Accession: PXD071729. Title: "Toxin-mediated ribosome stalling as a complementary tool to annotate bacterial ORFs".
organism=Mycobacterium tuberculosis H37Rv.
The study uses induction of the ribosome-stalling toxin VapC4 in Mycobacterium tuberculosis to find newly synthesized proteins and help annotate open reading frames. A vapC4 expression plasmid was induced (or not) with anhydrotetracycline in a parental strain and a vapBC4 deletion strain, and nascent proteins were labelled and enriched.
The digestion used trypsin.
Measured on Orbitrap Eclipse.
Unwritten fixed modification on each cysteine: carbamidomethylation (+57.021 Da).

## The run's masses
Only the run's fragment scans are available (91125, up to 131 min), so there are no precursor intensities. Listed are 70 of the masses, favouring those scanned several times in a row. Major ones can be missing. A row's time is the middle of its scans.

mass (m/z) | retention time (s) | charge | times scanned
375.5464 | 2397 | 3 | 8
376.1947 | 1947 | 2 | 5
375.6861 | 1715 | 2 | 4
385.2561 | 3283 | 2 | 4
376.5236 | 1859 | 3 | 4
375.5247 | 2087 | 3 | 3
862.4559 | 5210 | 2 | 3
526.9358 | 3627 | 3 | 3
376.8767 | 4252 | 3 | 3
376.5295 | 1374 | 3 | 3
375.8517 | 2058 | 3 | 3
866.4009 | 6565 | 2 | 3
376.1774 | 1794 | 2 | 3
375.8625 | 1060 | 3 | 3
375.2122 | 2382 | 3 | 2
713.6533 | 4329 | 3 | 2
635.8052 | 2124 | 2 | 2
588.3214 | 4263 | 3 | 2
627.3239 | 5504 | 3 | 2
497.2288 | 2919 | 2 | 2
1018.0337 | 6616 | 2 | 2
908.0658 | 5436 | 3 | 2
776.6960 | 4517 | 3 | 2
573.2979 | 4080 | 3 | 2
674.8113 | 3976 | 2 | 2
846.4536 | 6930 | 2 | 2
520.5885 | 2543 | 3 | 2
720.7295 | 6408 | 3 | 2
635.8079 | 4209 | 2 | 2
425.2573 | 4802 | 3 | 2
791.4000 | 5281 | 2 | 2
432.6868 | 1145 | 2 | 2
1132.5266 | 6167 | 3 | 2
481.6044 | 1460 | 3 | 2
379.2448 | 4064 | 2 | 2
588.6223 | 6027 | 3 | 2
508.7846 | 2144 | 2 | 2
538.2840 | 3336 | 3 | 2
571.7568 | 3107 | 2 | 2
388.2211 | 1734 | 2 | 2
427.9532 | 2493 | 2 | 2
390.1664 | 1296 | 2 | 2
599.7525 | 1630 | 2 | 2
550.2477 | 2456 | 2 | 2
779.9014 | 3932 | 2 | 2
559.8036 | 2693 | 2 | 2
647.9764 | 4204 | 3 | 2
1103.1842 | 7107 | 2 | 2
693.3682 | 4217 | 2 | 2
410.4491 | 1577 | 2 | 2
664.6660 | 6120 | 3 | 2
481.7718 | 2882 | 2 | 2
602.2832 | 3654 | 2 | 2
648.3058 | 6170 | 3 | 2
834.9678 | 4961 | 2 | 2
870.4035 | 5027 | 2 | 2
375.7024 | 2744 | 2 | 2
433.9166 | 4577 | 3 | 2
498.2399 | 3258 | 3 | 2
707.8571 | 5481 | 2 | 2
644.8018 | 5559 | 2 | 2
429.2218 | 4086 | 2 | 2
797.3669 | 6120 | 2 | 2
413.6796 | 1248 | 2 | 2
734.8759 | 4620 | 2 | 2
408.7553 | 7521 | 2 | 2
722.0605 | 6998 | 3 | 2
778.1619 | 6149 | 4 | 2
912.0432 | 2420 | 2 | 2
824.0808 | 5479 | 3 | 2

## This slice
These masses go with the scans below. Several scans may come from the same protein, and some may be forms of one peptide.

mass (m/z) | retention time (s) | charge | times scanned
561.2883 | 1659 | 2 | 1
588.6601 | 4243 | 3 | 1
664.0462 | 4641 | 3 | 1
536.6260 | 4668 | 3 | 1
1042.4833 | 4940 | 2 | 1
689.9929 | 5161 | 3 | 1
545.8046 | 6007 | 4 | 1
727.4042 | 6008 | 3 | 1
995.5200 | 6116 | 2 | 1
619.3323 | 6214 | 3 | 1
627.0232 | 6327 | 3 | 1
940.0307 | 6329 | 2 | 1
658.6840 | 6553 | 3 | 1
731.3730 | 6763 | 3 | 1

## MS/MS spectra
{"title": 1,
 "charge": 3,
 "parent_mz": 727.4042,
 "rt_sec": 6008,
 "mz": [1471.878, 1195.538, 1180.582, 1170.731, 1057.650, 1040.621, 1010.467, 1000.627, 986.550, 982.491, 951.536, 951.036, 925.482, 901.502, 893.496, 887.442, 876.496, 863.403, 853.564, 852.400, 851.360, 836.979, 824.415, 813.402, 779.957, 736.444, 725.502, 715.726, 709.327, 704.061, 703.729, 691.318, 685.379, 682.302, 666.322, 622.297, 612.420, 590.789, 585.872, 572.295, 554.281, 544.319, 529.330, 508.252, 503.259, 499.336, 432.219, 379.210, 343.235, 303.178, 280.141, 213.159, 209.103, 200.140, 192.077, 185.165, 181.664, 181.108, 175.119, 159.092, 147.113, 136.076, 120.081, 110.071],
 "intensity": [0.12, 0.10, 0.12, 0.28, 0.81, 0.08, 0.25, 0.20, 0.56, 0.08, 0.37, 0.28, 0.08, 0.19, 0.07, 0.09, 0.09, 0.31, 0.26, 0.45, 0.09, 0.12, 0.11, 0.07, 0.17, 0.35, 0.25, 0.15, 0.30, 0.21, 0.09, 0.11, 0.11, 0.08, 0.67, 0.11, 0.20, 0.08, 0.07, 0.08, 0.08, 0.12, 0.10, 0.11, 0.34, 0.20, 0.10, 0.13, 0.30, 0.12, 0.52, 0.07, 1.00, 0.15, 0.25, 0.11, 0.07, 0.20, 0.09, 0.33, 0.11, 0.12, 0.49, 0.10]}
Top hit: AHAVENSPGFLGFQLLRPVK
Probability correct: 0.99
Alternative assignments: none close
From: Heme oxygenase (mycobilin-producing) (mhuD, P9WKH3)
Fragment annotation:
110.071,Imm-H
120.081,Imm-F
147.113,y1
181.108,a2
209.103,b2
280.141,b3
343.235,y3
379.210,b4
499.336,y4
508.252,b5
529.330,y9++
585.872,y10++
590.789,b12++
612.420,y5
622.297,b6
691.318,b7-H2O
703.729,y19+++
704.061,y19+++ isotope
709.327,b7
725.502,y6
736.444,y13++
779.957,y14++
836.979,y15++
853.564,y7
863.403,b9
901.502,y16++
951.036,y17++
951.536,y17++ isotope
986.550,y18++
1000.627,y8
1010.467,b10
1040.621,y9-NH3
1057.650,y9
1170.731,y10
1180.582,b12
1471.878,y13
Probably mixed in: LVETEISDVDDLWYAEQR (3+), giving y1 175.119, b2 213.159, y2 303.178, y3 432.219, y4 503.259, b5 572.295, y5 666.322, b6 685.379, y6 852.400, b8 887.442, y9 1195.538

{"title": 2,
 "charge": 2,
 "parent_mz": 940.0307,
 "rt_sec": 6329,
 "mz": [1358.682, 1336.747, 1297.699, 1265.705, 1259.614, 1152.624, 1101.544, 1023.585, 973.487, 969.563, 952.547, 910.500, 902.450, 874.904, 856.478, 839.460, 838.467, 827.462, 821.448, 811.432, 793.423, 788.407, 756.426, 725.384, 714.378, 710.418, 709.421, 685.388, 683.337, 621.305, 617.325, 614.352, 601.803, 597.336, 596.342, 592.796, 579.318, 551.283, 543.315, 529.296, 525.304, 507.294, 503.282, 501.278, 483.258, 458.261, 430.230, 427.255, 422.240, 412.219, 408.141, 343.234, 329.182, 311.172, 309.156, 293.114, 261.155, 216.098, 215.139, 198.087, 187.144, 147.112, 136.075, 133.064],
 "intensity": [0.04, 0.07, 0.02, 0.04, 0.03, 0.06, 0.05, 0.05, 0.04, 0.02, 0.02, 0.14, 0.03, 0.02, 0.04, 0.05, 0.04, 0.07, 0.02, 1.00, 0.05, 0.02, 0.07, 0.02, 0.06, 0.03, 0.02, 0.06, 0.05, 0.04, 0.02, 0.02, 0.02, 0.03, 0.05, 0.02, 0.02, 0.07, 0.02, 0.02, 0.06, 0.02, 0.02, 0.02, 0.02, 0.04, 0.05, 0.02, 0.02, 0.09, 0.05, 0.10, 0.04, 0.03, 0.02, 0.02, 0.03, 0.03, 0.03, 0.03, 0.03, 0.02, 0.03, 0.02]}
Top hit: TLNTIALELVPPNLEGGK
Probability correct: 0.99
Alternative assignments: none close
From: Conserved protein (Rv2172c, O53506)
Fragment annotation:
147.112,y1
187.144,a2
198.087,int(NT-H2O)
215.139,b2
216.098,int(NT)
261.155,y3
309.156,int(PPN)
311.172,b3-H2O
329.182,b3
412.219,b4-H2O
422.240,int(PPNL)
427.255,int(IALE)
430.230,b4
503.282,y5
525.304,b5-H2O
543.315,b5
551.283,int(PPNLE)
596.342,b6-H2O
614.352,b6
617.325,y6
709.421,b7-H2O
714.378,y7
793.423,y8-H2O
811.432,y8
838.467,b8-H2O
856.478,b8
910.500,y9
969.563,b9
1023.585,y10
1152.624,y11
1265.705,y12
1336.747,y13

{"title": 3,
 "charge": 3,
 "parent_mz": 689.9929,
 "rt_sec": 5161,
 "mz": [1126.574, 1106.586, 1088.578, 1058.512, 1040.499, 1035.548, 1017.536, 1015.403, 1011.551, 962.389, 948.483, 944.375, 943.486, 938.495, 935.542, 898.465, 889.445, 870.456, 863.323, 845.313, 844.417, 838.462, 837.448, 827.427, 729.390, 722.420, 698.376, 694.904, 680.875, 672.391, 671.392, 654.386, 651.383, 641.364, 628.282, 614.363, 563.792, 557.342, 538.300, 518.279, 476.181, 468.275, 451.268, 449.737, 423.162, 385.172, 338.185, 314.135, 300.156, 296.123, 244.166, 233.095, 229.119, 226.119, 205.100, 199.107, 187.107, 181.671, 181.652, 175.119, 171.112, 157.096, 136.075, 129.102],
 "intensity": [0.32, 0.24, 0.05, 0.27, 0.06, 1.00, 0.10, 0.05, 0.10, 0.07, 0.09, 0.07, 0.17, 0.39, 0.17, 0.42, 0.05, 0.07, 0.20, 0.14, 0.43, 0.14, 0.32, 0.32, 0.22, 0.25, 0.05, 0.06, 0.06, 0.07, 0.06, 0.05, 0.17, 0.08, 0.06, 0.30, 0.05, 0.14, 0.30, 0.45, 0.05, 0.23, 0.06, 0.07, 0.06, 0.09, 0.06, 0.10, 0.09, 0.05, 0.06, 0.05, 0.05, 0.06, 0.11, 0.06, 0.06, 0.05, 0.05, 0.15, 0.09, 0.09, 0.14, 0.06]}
Top hit: TMQDGEGSGVAPTDALSLYR
Probability correct: 0.99
Alternative assignments: none close
From: Conserved protein (Rv2172c, O53506)
Fragment annotation:
129.102,int(GV-CO)
136.075,Imm-Y
157.096,int(GV)
171.112,int(VA)
175.119,y1
199.107,int(PT)
205.100,a2
233.095,b2
296.123,int(PTD-H2O)
300.156,int(DAL)
314.135,int(PTD)
338.185,y2
385.172,int(APTD)
451.268,y3
476.181,b4
518.279,y9++
538.300,y4
651.383,y5
722.420,y6
837.448,y7
845.313,b9-H2O
863.323,b9
938.495,y8
944.375,b10-H2O
962.389,b10
1017.536,y9-H2O
1035.548,y9
1088.578,y10-H2O
1106.586,y10
Probably mixed in: LREELGEALDVDDGPTALR (3+), giving y5 557.342, y6 614.363, b5 641.364, y7 729.390, b7 827.427, y8 844.417, b8 898.465, y9 943.486, b9 1011.551, y10 1058.512, b10 1126.574

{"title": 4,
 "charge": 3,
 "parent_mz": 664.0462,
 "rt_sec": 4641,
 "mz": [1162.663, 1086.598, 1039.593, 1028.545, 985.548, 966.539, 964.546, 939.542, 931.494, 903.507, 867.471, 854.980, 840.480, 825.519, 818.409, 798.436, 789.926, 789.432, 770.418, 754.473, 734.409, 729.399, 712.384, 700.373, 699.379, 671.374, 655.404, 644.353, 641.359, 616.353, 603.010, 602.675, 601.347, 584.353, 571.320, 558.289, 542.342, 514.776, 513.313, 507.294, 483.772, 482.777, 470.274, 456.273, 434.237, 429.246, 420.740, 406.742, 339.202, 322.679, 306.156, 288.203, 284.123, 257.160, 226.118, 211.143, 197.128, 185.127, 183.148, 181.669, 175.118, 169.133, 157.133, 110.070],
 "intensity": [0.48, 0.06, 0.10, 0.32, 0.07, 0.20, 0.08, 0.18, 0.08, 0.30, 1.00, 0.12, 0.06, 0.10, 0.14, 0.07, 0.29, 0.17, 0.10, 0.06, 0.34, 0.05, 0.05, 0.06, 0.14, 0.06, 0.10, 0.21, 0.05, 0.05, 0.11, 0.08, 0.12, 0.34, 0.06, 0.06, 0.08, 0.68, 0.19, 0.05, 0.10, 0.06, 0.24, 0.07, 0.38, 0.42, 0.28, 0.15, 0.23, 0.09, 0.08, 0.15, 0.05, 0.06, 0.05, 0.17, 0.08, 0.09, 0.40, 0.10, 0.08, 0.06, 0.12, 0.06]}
Top hit: LAPIQPAHPVVPADAPGALR
Probability correct: 0.99
Alternative assignments: none close
From: Cholesterol oxidase (choD, P9WMV9)
Fragment annotation:
110.070,Imm-H
157.133,a2
169.133,int(PV-CO)
175.118,y1
183.148,int(PI-CO)
185.127,b2
197.128,int(PV)
211.143,int(PI)
226.118,int(QP)
257.160,y5++
284.123,int(PAD)
288.203,y2
306.156,int(PAH)
339.202,int(PIQ)
434.237,y9++
483.772,y10++
507.294,int(PIQPA)
513.313,y5
584.353,y6
601.347,int(PAHPVV)
602.675,y18+++
603.010,y18+++ isotope
641.359,y13-H2O++
644.353,int(PIQPAH)
699.379,y7
734.409,y15++
770.418,y8
789.432,y16-H2O++
789.926,y16-NH3++
798.436,y16++
854.980,y17++
867.471,y9
903.507,y18++
966.539,y10
1162.663,y12
Probably mixed in: ADIPIM(ox)LGAEGPK (2+), giving y6 558.289, y7 671.374, y8 818.409, y9 931.494, y10 1028.545

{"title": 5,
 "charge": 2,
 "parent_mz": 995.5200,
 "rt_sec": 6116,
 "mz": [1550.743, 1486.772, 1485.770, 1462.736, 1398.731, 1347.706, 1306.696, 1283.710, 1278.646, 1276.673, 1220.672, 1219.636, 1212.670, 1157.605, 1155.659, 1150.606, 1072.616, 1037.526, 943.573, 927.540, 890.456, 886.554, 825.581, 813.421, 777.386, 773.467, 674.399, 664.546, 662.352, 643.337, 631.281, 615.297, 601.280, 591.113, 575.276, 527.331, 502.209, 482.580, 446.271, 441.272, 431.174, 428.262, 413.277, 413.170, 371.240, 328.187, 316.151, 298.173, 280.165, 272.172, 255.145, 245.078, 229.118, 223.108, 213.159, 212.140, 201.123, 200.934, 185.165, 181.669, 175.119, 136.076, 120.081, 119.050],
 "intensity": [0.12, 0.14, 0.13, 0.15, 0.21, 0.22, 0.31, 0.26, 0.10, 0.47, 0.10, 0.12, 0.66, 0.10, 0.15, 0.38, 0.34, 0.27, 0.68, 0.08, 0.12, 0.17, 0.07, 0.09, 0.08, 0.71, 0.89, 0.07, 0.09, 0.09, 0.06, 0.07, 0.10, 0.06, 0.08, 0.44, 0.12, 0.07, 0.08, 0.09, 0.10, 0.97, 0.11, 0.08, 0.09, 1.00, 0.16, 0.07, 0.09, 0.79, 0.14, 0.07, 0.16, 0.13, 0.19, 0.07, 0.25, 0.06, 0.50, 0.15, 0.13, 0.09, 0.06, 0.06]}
Top hit: LVDLSDAGM(ox)EGIVFVGVPR
Probability correct: 0.99
Alternative assignments: none close
From: Conserved protein (Rv2172c, O53506)
Fragment annotation:
120.081,Imm-F
175.119,y1
185.165,a2
201.123,int(LS)
213.159,b2
229.118,int(DL)
255.145,y2-NH3
272.172,y2
316.151,int(DLS)
328.187,b3
371.240,y3
413.277,a4
428.262,y4
431.174,int(DLSD)
441.272,b4
527.331,y5
643.337,b6
674.399,y6
773.467,y7
886.554,y8
943.573,y9
1072.616,y10
1155.659,y11-CH4SO
1212.670,y12-CH4SO
1276.673,y12
1283.710,y13-CH4SO
1347.706,y13
1398.731,y14-CH4SO
1462.736,y14
1485.770,y15-CH4SO
1486.772,y15-CH4SO isotope
Probably mixed in: EDLEAQGVIFLDTDTGLR (2+), giving b2 245.078, y4 446.271, y8 890.456, y9 1037.526, y10 1150.606, y12 1306.696

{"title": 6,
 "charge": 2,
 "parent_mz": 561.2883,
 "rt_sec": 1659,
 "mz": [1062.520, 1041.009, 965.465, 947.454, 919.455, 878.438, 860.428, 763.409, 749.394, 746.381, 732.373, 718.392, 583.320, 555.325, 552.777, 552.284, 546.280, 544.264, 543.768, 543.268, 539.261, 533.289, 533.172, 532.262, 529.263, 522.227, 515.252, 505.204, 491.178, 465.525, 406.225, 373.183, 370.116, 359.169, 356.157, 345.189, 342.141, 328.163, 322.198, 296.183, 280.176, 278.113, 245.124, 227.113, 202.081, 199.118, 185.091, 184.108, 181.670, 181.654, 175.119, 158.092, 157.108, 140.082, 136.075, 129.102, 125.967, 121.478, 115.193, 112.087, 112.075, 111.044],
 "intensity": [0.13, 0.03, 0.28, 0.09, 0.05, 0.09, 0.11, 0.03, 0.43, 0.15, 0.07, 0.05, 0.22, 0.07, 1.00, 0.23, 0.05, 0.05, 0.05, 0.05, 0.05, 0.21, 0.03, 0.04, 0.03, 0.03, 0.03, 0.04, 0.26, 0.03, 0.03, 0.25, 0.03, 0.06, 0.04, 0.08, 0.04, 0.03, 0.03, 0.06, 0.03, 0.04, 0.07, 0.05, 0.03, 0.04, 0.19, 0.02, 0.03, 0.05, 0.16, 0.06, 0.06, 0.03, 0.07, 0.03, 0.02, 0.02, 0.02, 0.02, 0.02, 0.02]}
Top hit: RSDGLW(kyn)EVR
Probability correct: 0.85
Alternative assignments: none of these, probability 0.15
From: Cholesterol oxidase (choD, P9WMV9)
Fragment annotation:
112.087,Imm-R-NH3
157.108,y1-H2O
158.092,y1-NH3
175.119,y1
227.113,b2-NH3
342.141,b3-NH3
359.169,b3
552.284,precursor-H2O++
552.777,precursor-NH3++
746.381,y6-NH3
763.409,y6
860.428,y7-H2O
878.438,y7
919.455,a8
947.454,b8
965.465,y8

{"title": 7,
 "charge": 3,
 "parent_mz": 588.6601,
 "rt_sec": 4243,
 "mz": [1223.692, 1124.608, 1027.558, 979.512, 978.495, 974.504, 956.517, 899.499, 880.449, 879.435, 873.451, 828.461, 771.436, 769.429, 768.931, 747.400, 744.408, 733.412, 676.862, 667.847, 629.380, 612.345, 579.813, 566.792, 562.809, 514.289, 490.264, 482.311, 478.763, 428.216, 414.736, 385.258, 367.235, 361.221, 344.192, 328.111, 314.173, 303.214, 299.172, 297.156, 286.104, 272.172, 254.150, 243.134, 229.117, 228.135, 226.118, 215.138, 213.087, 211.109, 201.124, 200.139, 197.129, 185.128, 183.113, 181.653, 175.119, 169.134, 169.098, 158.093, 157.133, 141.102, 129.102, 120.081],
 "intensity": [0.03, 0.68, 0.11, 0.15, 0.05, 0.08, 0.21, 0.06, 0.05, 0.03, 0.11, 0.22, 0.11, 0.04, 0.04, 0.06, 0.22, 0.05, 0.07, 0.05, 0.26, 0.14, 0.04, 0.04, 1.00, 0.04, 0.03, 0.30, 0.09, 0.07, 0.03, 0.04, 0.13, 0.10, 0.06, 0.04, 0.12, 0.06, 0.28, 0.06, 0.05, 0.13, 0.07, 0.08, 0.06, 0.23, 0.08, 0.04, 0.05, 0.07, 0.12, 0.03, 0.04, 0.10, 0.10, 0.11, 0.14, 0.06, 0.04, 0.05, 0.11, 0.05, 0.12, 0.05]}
Top hit: INAIEVPAGAGPELEKR
Probability correct: 0.99
Alternative assignments: none close
From: Heme oxygenase (mycobilin-producing) (mhuD, P9WKH3)
Fragment annotation:
141.102,int(PA-CO)
157.133,int(AI-CO)
158.093,y1-NH3
169.098,int(PA)
169.134,int(VP-CO)
175.119,y1
185.128,int(AI)
197.129,int(VP)
200.139,a2
201.124,int(EV-CO)
211.109,b2-NH3
215.138,int(IE-CO)
226.118,int(PAG)
228.135,b2
229.117,int(EV)
243.134,int(IE)
297.156,int(PAGA)
299.172,b3
303.214,y2
314.173,int(AIE)
414.736,y7++
428.216,int(NAIE)
478.763,y9++
514.289,y10++
562.809,y11++
612.345,y12++
667.847,y13-H2O++
676.862,y13++
733.412,y14++
768.931,y15++
769.429,y15++ isotope
771.436,y6
828.461,y7
899.499,y8
956.517,y9
1027.558,y10
1124.608,y11
1223.692,y12

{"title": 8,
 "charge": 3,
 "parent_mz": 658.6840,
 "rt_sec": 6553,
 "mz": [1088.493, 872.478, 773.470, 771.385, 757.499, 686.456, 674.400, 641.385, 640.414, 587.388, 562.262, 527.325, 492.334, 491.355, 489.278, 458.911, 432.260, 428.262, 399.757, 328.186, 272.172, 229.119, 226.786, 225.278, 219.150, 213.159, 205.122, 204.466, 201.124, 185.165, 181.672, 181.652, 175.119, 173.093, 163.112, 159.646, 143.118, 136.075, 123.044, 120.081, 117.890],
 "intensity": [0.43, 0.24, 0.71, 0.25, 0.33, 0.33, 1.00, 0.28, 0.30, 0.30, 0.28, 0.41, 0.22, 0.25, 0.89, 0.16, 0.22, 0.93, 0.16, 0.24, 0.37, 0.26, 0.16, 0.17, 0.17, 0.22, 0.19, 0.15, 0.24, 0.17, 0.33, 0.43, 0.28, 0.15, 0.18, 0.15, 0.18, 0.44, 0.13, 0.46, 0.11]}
Relative to scan 5, the neutral mass is about 16.00 Da lighter. Recurring here: scan 5's b2, b3, y1, y2, y4, y5, y6 and y7.
Top hit: LVDLSDAGMEGIVFVGVPR
Probability correct: 0.99
Alternative assignments: none close
From: Conserved protein (Rv2172c, O53506)
Fragment annotation:
120.081,Imm-F
175.119,y1
185.165,a2
201.124,int(LS)
213.159,b2
229.119,int(DL)
272.172,y2
328.186,b3
428.262,y4
527.325,y5
674.400,y6
771.385,b8
773.470,y7
1088.493,b11

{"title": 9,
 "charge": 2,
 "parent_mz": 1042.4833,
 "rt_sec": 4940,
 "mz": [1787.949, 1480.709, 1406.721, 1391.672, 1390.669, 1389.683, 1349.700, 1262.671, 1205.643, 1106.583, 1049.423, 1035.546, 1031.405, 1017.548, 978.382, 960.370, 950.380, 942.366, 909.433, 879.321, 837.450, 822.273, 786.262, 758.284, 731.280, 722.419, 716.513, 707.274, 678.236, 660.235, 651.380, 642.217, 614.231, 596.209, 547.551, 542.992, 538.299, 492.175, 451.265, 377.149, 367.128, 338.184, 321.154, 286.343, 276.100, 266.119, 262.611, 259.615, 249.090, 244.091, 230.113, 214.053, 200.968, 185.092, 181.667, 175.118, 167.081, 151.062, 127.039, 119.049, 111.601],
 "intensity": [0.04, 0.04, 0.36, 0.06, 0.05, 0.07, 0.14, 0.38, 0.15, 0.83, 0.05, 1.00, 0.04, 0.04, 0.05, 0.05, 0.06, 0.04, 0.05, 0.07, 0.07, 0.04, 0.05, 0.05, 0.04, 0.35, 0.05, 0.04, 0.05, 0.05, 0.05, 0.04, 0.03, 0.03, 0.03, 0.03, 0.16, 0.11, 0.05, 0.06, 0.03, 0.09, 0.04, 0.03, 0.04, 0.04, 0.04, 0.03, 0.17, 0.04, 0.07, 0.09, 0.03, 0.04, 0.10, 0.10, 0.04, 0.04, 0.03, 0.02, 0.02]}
Compared with scan 3, this peptide measures about 16.00 Da heavier. The peaks in common include scan 3's y2, y3, y4, y5, y6, y7, y9 and y10. Shifted by that mass: scan 3's b2 to 249.090, b4 to 492.175, b9 to 879.321, b10 to 978.382.
Top hit: TM(ox)QDGEGSGVAPTDALSLYR
Probability correct: 0.99
Alternative assignments: none close
From: Conserved protein (Rv2172c, O53506)
Fragment annotation:
175.118,y1
185.092,b2-CH4SO
244.091,int(QD)
249.090,b2
276.100,int(M(ox)Q)
321.154,y2-NH3
338.184,y2
377.149,b3
451.265,y3
492.175,b4
538.299,y4
651.380,y5
660.235,b6-H2O
678.236,b6
722.419,y6
837.450,y7
879.321,b9
909.433,y18-H2O++
960.370,b10-H2O
978.382,b10
1017.548,y9-H2O
1031.405,b11-H2O
1035.546,y9
1049.423,b11
1106.583,y10
1205.643,y11
1262.671,y12
1349.700,y13
1389.683,y14-NH3
1406.721,y14

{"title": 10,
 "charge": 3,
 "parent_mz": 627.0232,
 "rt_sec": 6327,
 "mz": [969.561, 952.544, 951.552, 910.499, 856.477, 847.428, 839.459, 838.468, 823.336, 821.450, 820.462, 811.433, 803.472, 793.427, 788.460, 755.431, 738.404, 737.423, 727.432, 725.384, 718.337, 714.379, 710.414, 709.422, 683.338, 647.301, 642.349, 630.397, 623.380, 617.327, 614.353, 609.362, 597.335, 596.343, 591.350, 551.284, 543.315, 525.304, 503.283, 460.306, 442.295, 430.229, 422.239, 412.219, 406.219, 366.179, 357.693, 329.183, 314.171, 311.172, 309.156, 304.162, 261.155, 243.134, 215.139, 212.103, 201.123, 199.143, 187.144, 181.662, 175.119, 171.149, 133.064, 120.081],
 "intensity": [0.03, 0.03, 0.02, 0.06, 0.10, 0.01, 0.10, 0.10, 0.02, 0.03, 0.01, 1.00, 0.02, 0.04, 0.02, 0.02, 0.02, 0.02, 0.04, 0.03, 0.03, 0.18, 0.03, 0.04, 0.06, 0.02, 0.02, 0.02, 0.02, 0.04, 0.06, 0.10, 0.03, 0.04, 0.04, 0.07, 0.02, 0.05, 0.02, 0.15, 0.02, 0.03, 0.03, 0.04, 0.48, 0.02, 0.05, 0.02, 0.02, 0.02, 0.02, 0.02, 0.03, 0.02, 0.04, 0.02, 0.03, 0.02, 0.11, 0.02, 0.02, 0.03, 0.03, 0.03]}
Same neutral mass as scan 2, at another charge and at about the same time. Recurring here: that scan's b8, b9, y3, y5, y6, y7, y8 and y9.
Top hit: TLNTIALELVPPNLEGGK
Probability correct: 0.99
Alternative assignments: none close
From: Conserved protein (Rv2172c, O53506)
Fragment annotation:
187.144,a2
212.103,int(PN)
215.139,b2
243.134,int(LE)
261.155,y3
309.156,int(PPN)
311.172,b3-H2O
314.171,int(ALE)
329.183,b3
357.693,y7++
406.219,y8++
412.219,b4-H2O
422.239,int(PPNL)
430.229,b4
503.283,y5
525.304,b5-H2O
543.315,b5
551.284,int(PPNLE)
596.343,b6-H2O
614.353,b6
617.327,y6
709.422,b7-H2O
710.414,b7-NH3
714.379,y7
727.432,b7
793.427,y8-H2O
811.433,y8
838.468,b8-H2O
839.459,b8-NH3
856.477,b8
910.499,y9
951.552,b9-H2O
952.544,b9-NH3
969.561,b9

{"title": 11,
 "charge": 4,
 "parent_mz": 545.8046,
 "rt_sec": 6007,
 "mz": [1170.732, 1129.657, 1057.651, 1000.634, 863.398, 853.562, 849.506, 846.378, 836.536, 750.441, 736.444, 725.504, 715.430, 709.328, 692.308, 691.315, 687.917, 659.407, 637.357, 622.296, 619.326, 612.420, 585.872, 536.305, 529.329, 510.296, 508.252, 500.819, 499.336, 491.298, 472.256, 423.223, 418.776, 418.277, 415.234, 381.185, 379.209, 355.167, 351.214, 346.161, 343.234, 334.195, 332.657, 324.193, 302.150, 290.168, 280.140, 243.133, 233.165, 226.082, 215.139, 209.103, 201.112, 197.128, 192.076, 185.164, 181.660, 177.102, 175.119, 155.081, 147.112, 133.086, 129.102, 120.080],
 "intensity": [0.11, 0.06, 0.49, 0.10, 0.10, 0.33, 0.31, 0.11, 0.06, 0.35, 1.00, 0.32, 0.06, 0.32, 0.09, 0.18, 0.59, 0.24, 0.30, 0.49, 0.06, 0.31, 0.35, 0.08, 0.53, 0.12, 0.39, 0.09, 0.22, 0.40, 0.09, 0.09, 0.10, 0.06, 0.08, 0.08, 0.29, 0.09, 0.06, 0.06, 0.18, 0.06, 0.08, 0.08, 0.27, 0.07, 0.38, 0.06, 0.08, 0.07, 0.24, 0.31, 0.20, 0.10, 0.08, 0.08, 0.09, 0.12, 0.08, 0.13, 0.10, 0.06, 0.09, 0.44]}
The same neutral mass as scan 1, at another charge and at about the same time. The peaks in common include that scan's y6, y7, y8, y9, y9++, y10, y10++ and y13++.
Top hit: AHAVENSPGFLGFQLLRPVK
Probability correct: 0.99
Alternative assignments: none close
From: Heme oxygenase (mycobilin-producing) (mhuD, P9WKH3)
Fragment annotation:
120.080,Imm-F
129.102,y1-H2O
147.112,y1
155.081,int(PG)
197.128,int(PV)
209.103,b2
280.140,b3
302.150,int(PGF)
343.234,y3
346.161,b7-H2O++
351.214,a4
355.167,b7++
379.209,b4
415.234,int(PGFL)
418.776,y7-NH3++
472.256,int(PGFLG)
491.298,y13+++
499.336,y4
500.819,y8++
508.252,b5
529.329,y9++
585.872,y10++
612.420,y5
619.326,int(PGFLGF)
622.296,b6
659.407,y11++
687.917,y12++
691.315,b7-H2O
709.328,b7
725.504,y6
736.444,y13++
836.536,y7-NH3
846.378,b9-NH3
853.562,y7
863.398,b9
1000.634,y8
1057.651,y9
1170.732,y10
Probably mixed in: EIVLTLFEK (2+), giving b2 243.133, y3 423.223, y4 536.305, y5 637.357, y6 750.441, y7 849.506

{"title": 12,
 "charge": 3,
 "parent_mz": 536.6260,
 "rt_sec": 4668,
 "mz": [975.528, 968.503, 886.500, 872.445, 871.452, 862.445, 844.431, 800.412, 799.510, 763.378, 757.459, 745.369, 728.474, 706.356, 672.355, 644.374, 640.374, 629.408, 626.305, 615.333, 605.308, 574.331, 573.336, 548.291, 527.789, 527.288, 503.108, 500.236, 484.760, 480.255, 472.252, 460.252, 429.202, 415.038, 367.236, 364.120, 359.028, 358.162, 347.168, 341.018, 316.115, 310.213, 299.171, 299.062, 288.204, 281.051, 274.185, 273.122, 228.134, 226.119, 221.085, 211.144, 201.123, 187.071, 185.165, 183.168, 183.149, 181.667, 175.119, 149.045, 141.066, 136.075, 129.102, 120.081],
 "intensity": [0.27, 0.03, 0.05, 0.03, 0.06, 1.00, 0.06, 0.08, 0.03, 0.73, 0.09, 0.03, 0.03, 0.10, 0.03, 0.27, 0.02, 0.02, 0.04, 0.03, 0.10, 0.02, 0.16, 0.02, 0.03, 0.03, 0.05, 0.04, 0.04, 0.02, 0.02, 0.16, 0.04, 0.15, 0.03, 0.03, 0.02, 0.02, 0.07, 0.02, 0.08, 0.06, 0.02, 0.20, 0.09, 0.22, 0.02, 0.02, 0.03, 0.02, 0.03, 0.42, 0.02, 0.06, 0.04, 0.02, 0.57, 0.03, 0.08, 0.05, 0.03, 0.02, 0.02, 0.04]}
Relative to scan 7, the neutral mass is about 156.10 Da lighter. Recurring here: that scan's b2 and b3. Moved by the same mass: scan 7's y6 to 615.333 (y5 here), y7 to 672.355 (y6 here), y9 to 800.412 (y8 here), y10 to 871.452 (y9 here), y11 to 968.503 (y10 here).
Top hit: INAIEVPAGAGPELEK
Probability correct: 0.90
Alternative assignments: none close
From: Heme oxygenase (mycobilin-producing) (mhuD, P9WKH3)
Fragment annotation:
129.102,y1-H2O
228.134,b2
299.171,b3
484.760,y10++
615.333,y5
672.355,y6
800.412,y8
871.452,y9
968.503,y10
975.528,b11-H2O
Probably mixed in: ADELAILGDR (2+), giving y1 175.119, b2 187.071, b3 316.115, y3 347.168, y4 460.252, b5 500.236, y5 573.336, y6 644.374, y7 757.459, y8 886.500

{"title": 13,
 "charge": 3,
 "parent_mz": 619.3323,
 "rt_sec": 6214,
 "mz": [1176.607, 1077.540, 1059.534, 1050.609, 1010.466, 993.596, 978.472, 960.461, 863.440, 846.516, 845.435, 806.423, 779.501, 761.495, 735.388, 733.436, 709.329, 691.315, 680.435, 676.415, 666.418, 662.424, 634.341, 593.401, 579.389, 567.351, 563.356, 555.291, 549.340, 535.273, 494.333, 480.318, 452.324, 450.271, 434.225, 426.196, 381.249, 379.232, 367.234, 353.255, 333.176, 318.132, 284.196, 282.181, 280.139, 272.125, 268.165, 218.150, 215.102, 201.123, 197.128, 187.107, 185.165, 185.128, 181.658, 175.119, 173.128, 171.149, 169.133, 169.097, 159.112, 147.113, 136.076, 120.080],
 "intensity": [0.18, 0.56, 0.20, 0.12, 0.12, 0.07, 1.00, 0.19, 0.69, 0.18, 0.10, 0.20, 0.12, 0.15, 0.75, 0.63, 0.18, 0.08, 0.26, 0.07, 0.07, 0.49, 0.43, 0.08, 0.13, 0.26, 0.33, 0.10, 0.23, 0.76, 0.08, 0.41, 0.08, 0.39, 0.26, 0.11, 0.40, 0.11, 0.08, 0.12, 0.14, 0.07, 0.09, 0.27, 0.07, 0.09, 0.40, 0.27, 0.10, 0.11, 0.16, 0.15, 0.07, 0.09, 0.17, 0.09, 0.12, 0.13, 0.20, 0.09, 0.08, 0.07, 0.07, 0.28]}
Relative to scan 11, the neutral mass is about 324.21 Da lighter. Recurring here: that scan's b3 and b7. Shifted by that mass: that scan's y4 to 175.119 (y1 here), y8 to 676.415 (y5 here), y9 to 733.436 (y6 here), y10 to 846.516 (y7 here).
Top hit: AHAVENSPGFLGFQLLR
Probability correct: 0.90
Alternative assignments: none close
From: Heme oxygenase (mycobilin-producing) (mhuD, P9WKH3)
Fragment annotation:
120.080,Imm-F
175.119,y1
280.139,b3
676.415,y5
691.315,b7-H2O
709.329,b7
733.436,y6
846.516,y7
993.596,y8
1010.466,b10
1050.609,y9

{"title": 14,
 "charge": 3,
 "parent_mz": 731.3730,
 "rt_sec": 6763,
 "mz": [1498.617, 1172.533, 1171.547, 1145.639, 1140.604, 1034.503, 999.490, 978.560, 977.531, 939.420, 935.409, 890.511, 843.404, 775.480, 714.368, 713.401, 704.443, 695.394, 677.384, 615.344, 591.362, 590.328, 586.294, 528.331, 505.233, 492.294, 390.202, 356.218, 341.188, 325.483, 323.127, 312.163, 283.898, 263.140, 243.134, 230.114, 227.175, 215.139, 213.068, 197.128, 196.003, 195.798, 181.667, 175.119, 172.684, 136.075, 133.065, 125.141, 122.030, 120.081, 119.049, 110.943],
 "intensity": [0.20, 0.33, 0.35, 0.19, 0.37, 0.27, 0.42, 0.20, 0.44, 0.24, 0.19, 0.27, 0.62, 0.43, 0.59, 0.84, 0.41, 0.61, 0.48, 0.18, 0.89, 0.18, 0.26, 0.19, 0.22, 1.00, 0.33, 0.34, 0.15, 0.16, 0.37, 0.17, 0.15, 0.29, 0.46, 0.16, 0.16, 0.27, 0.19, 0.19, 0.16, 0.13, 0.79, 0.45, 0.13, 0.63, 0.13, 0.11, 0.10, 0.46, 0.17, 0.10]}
Top hit: GATYGM(ox)TQLLYSDAIVGFLR
Probability correct: 0.99
Alternative assignments: none close
From: Conserved protein (Rv2172c, O53506)
Fragment annotation:
120.081,Imm-F
136.075,Imm-Y
175.119,y1
230.114,b3
492.294,y4
591.362,y5
704.443,y6
775.480,y7
890.511,y8
939.420,b9
977.531,y9
1034.503,b10-H2O
1140.604,y10

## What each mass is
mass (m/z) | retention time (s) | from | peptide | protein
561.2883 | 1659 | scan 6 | RSDGLW(kyn)EVR | choD
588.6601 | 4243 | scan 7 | INAIEVPAGAGPELEKR | mhuD
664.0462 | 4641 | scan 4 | LAPIQPAHPVVPADAPGALR | choD
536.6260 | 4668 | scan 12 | INAIEVPAGAGPELEK | mhuD
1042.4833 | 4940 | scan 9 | TM(ox)QDGEGSGVAPTDALSLYR | Conserved protein (O53506)
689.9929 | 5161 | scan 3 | TMQDGEGSGVAPTDALSLYR | Conserved protein (O53506)
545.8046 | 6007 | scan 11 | AHAVENSPGFLGFQLLRPVK | mhuD
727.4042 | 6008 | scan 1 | AHAVENSPGFLGFQLLRPVK | mhuD
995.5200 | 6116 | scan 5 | LVDLSDAGM(ox)EGIVFVGVPR | Conserved protein (O53506)
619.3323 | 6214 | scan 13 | AHAVENSPGFLGFQLLR | mhuD
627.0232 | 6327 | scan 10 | TLNTIALELVPPNLEGGK | Conserved protein (O53506)
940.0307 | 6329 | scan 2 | TLNTIALELVPPNLEGGK | Conserved protein (O53506)
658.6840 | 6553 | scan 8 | LVDLSDAGMEGIVFVGVPR | Conserved protein (O53506)
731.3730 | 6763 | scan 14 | GATYGM(ox)TQLLYSDAIVGFLR | Conserved protein (O53506)

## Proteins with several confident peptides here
- Scans 1, 7, 11, 12 and 13: 4 peptides of Heme oxygenase (mycobilin-producing) (mhuD, P9WKH3). These scans cover residues 6-22 and 27-46 of its 105 residues.
- Scans 2, 3, 5, 8, 9, 10 and 14: 4 peptides of Conserved protein (Rv2172c, O53506). These scans cover residues 2-19, 101-139 and 167-186 of its 301 residues.
- Scans 4 and 6: 2 peptides of Cholesterol oxidase (choD, P9WMV9). These scans cover residues 236-244 and 548-567 of its 578 residues.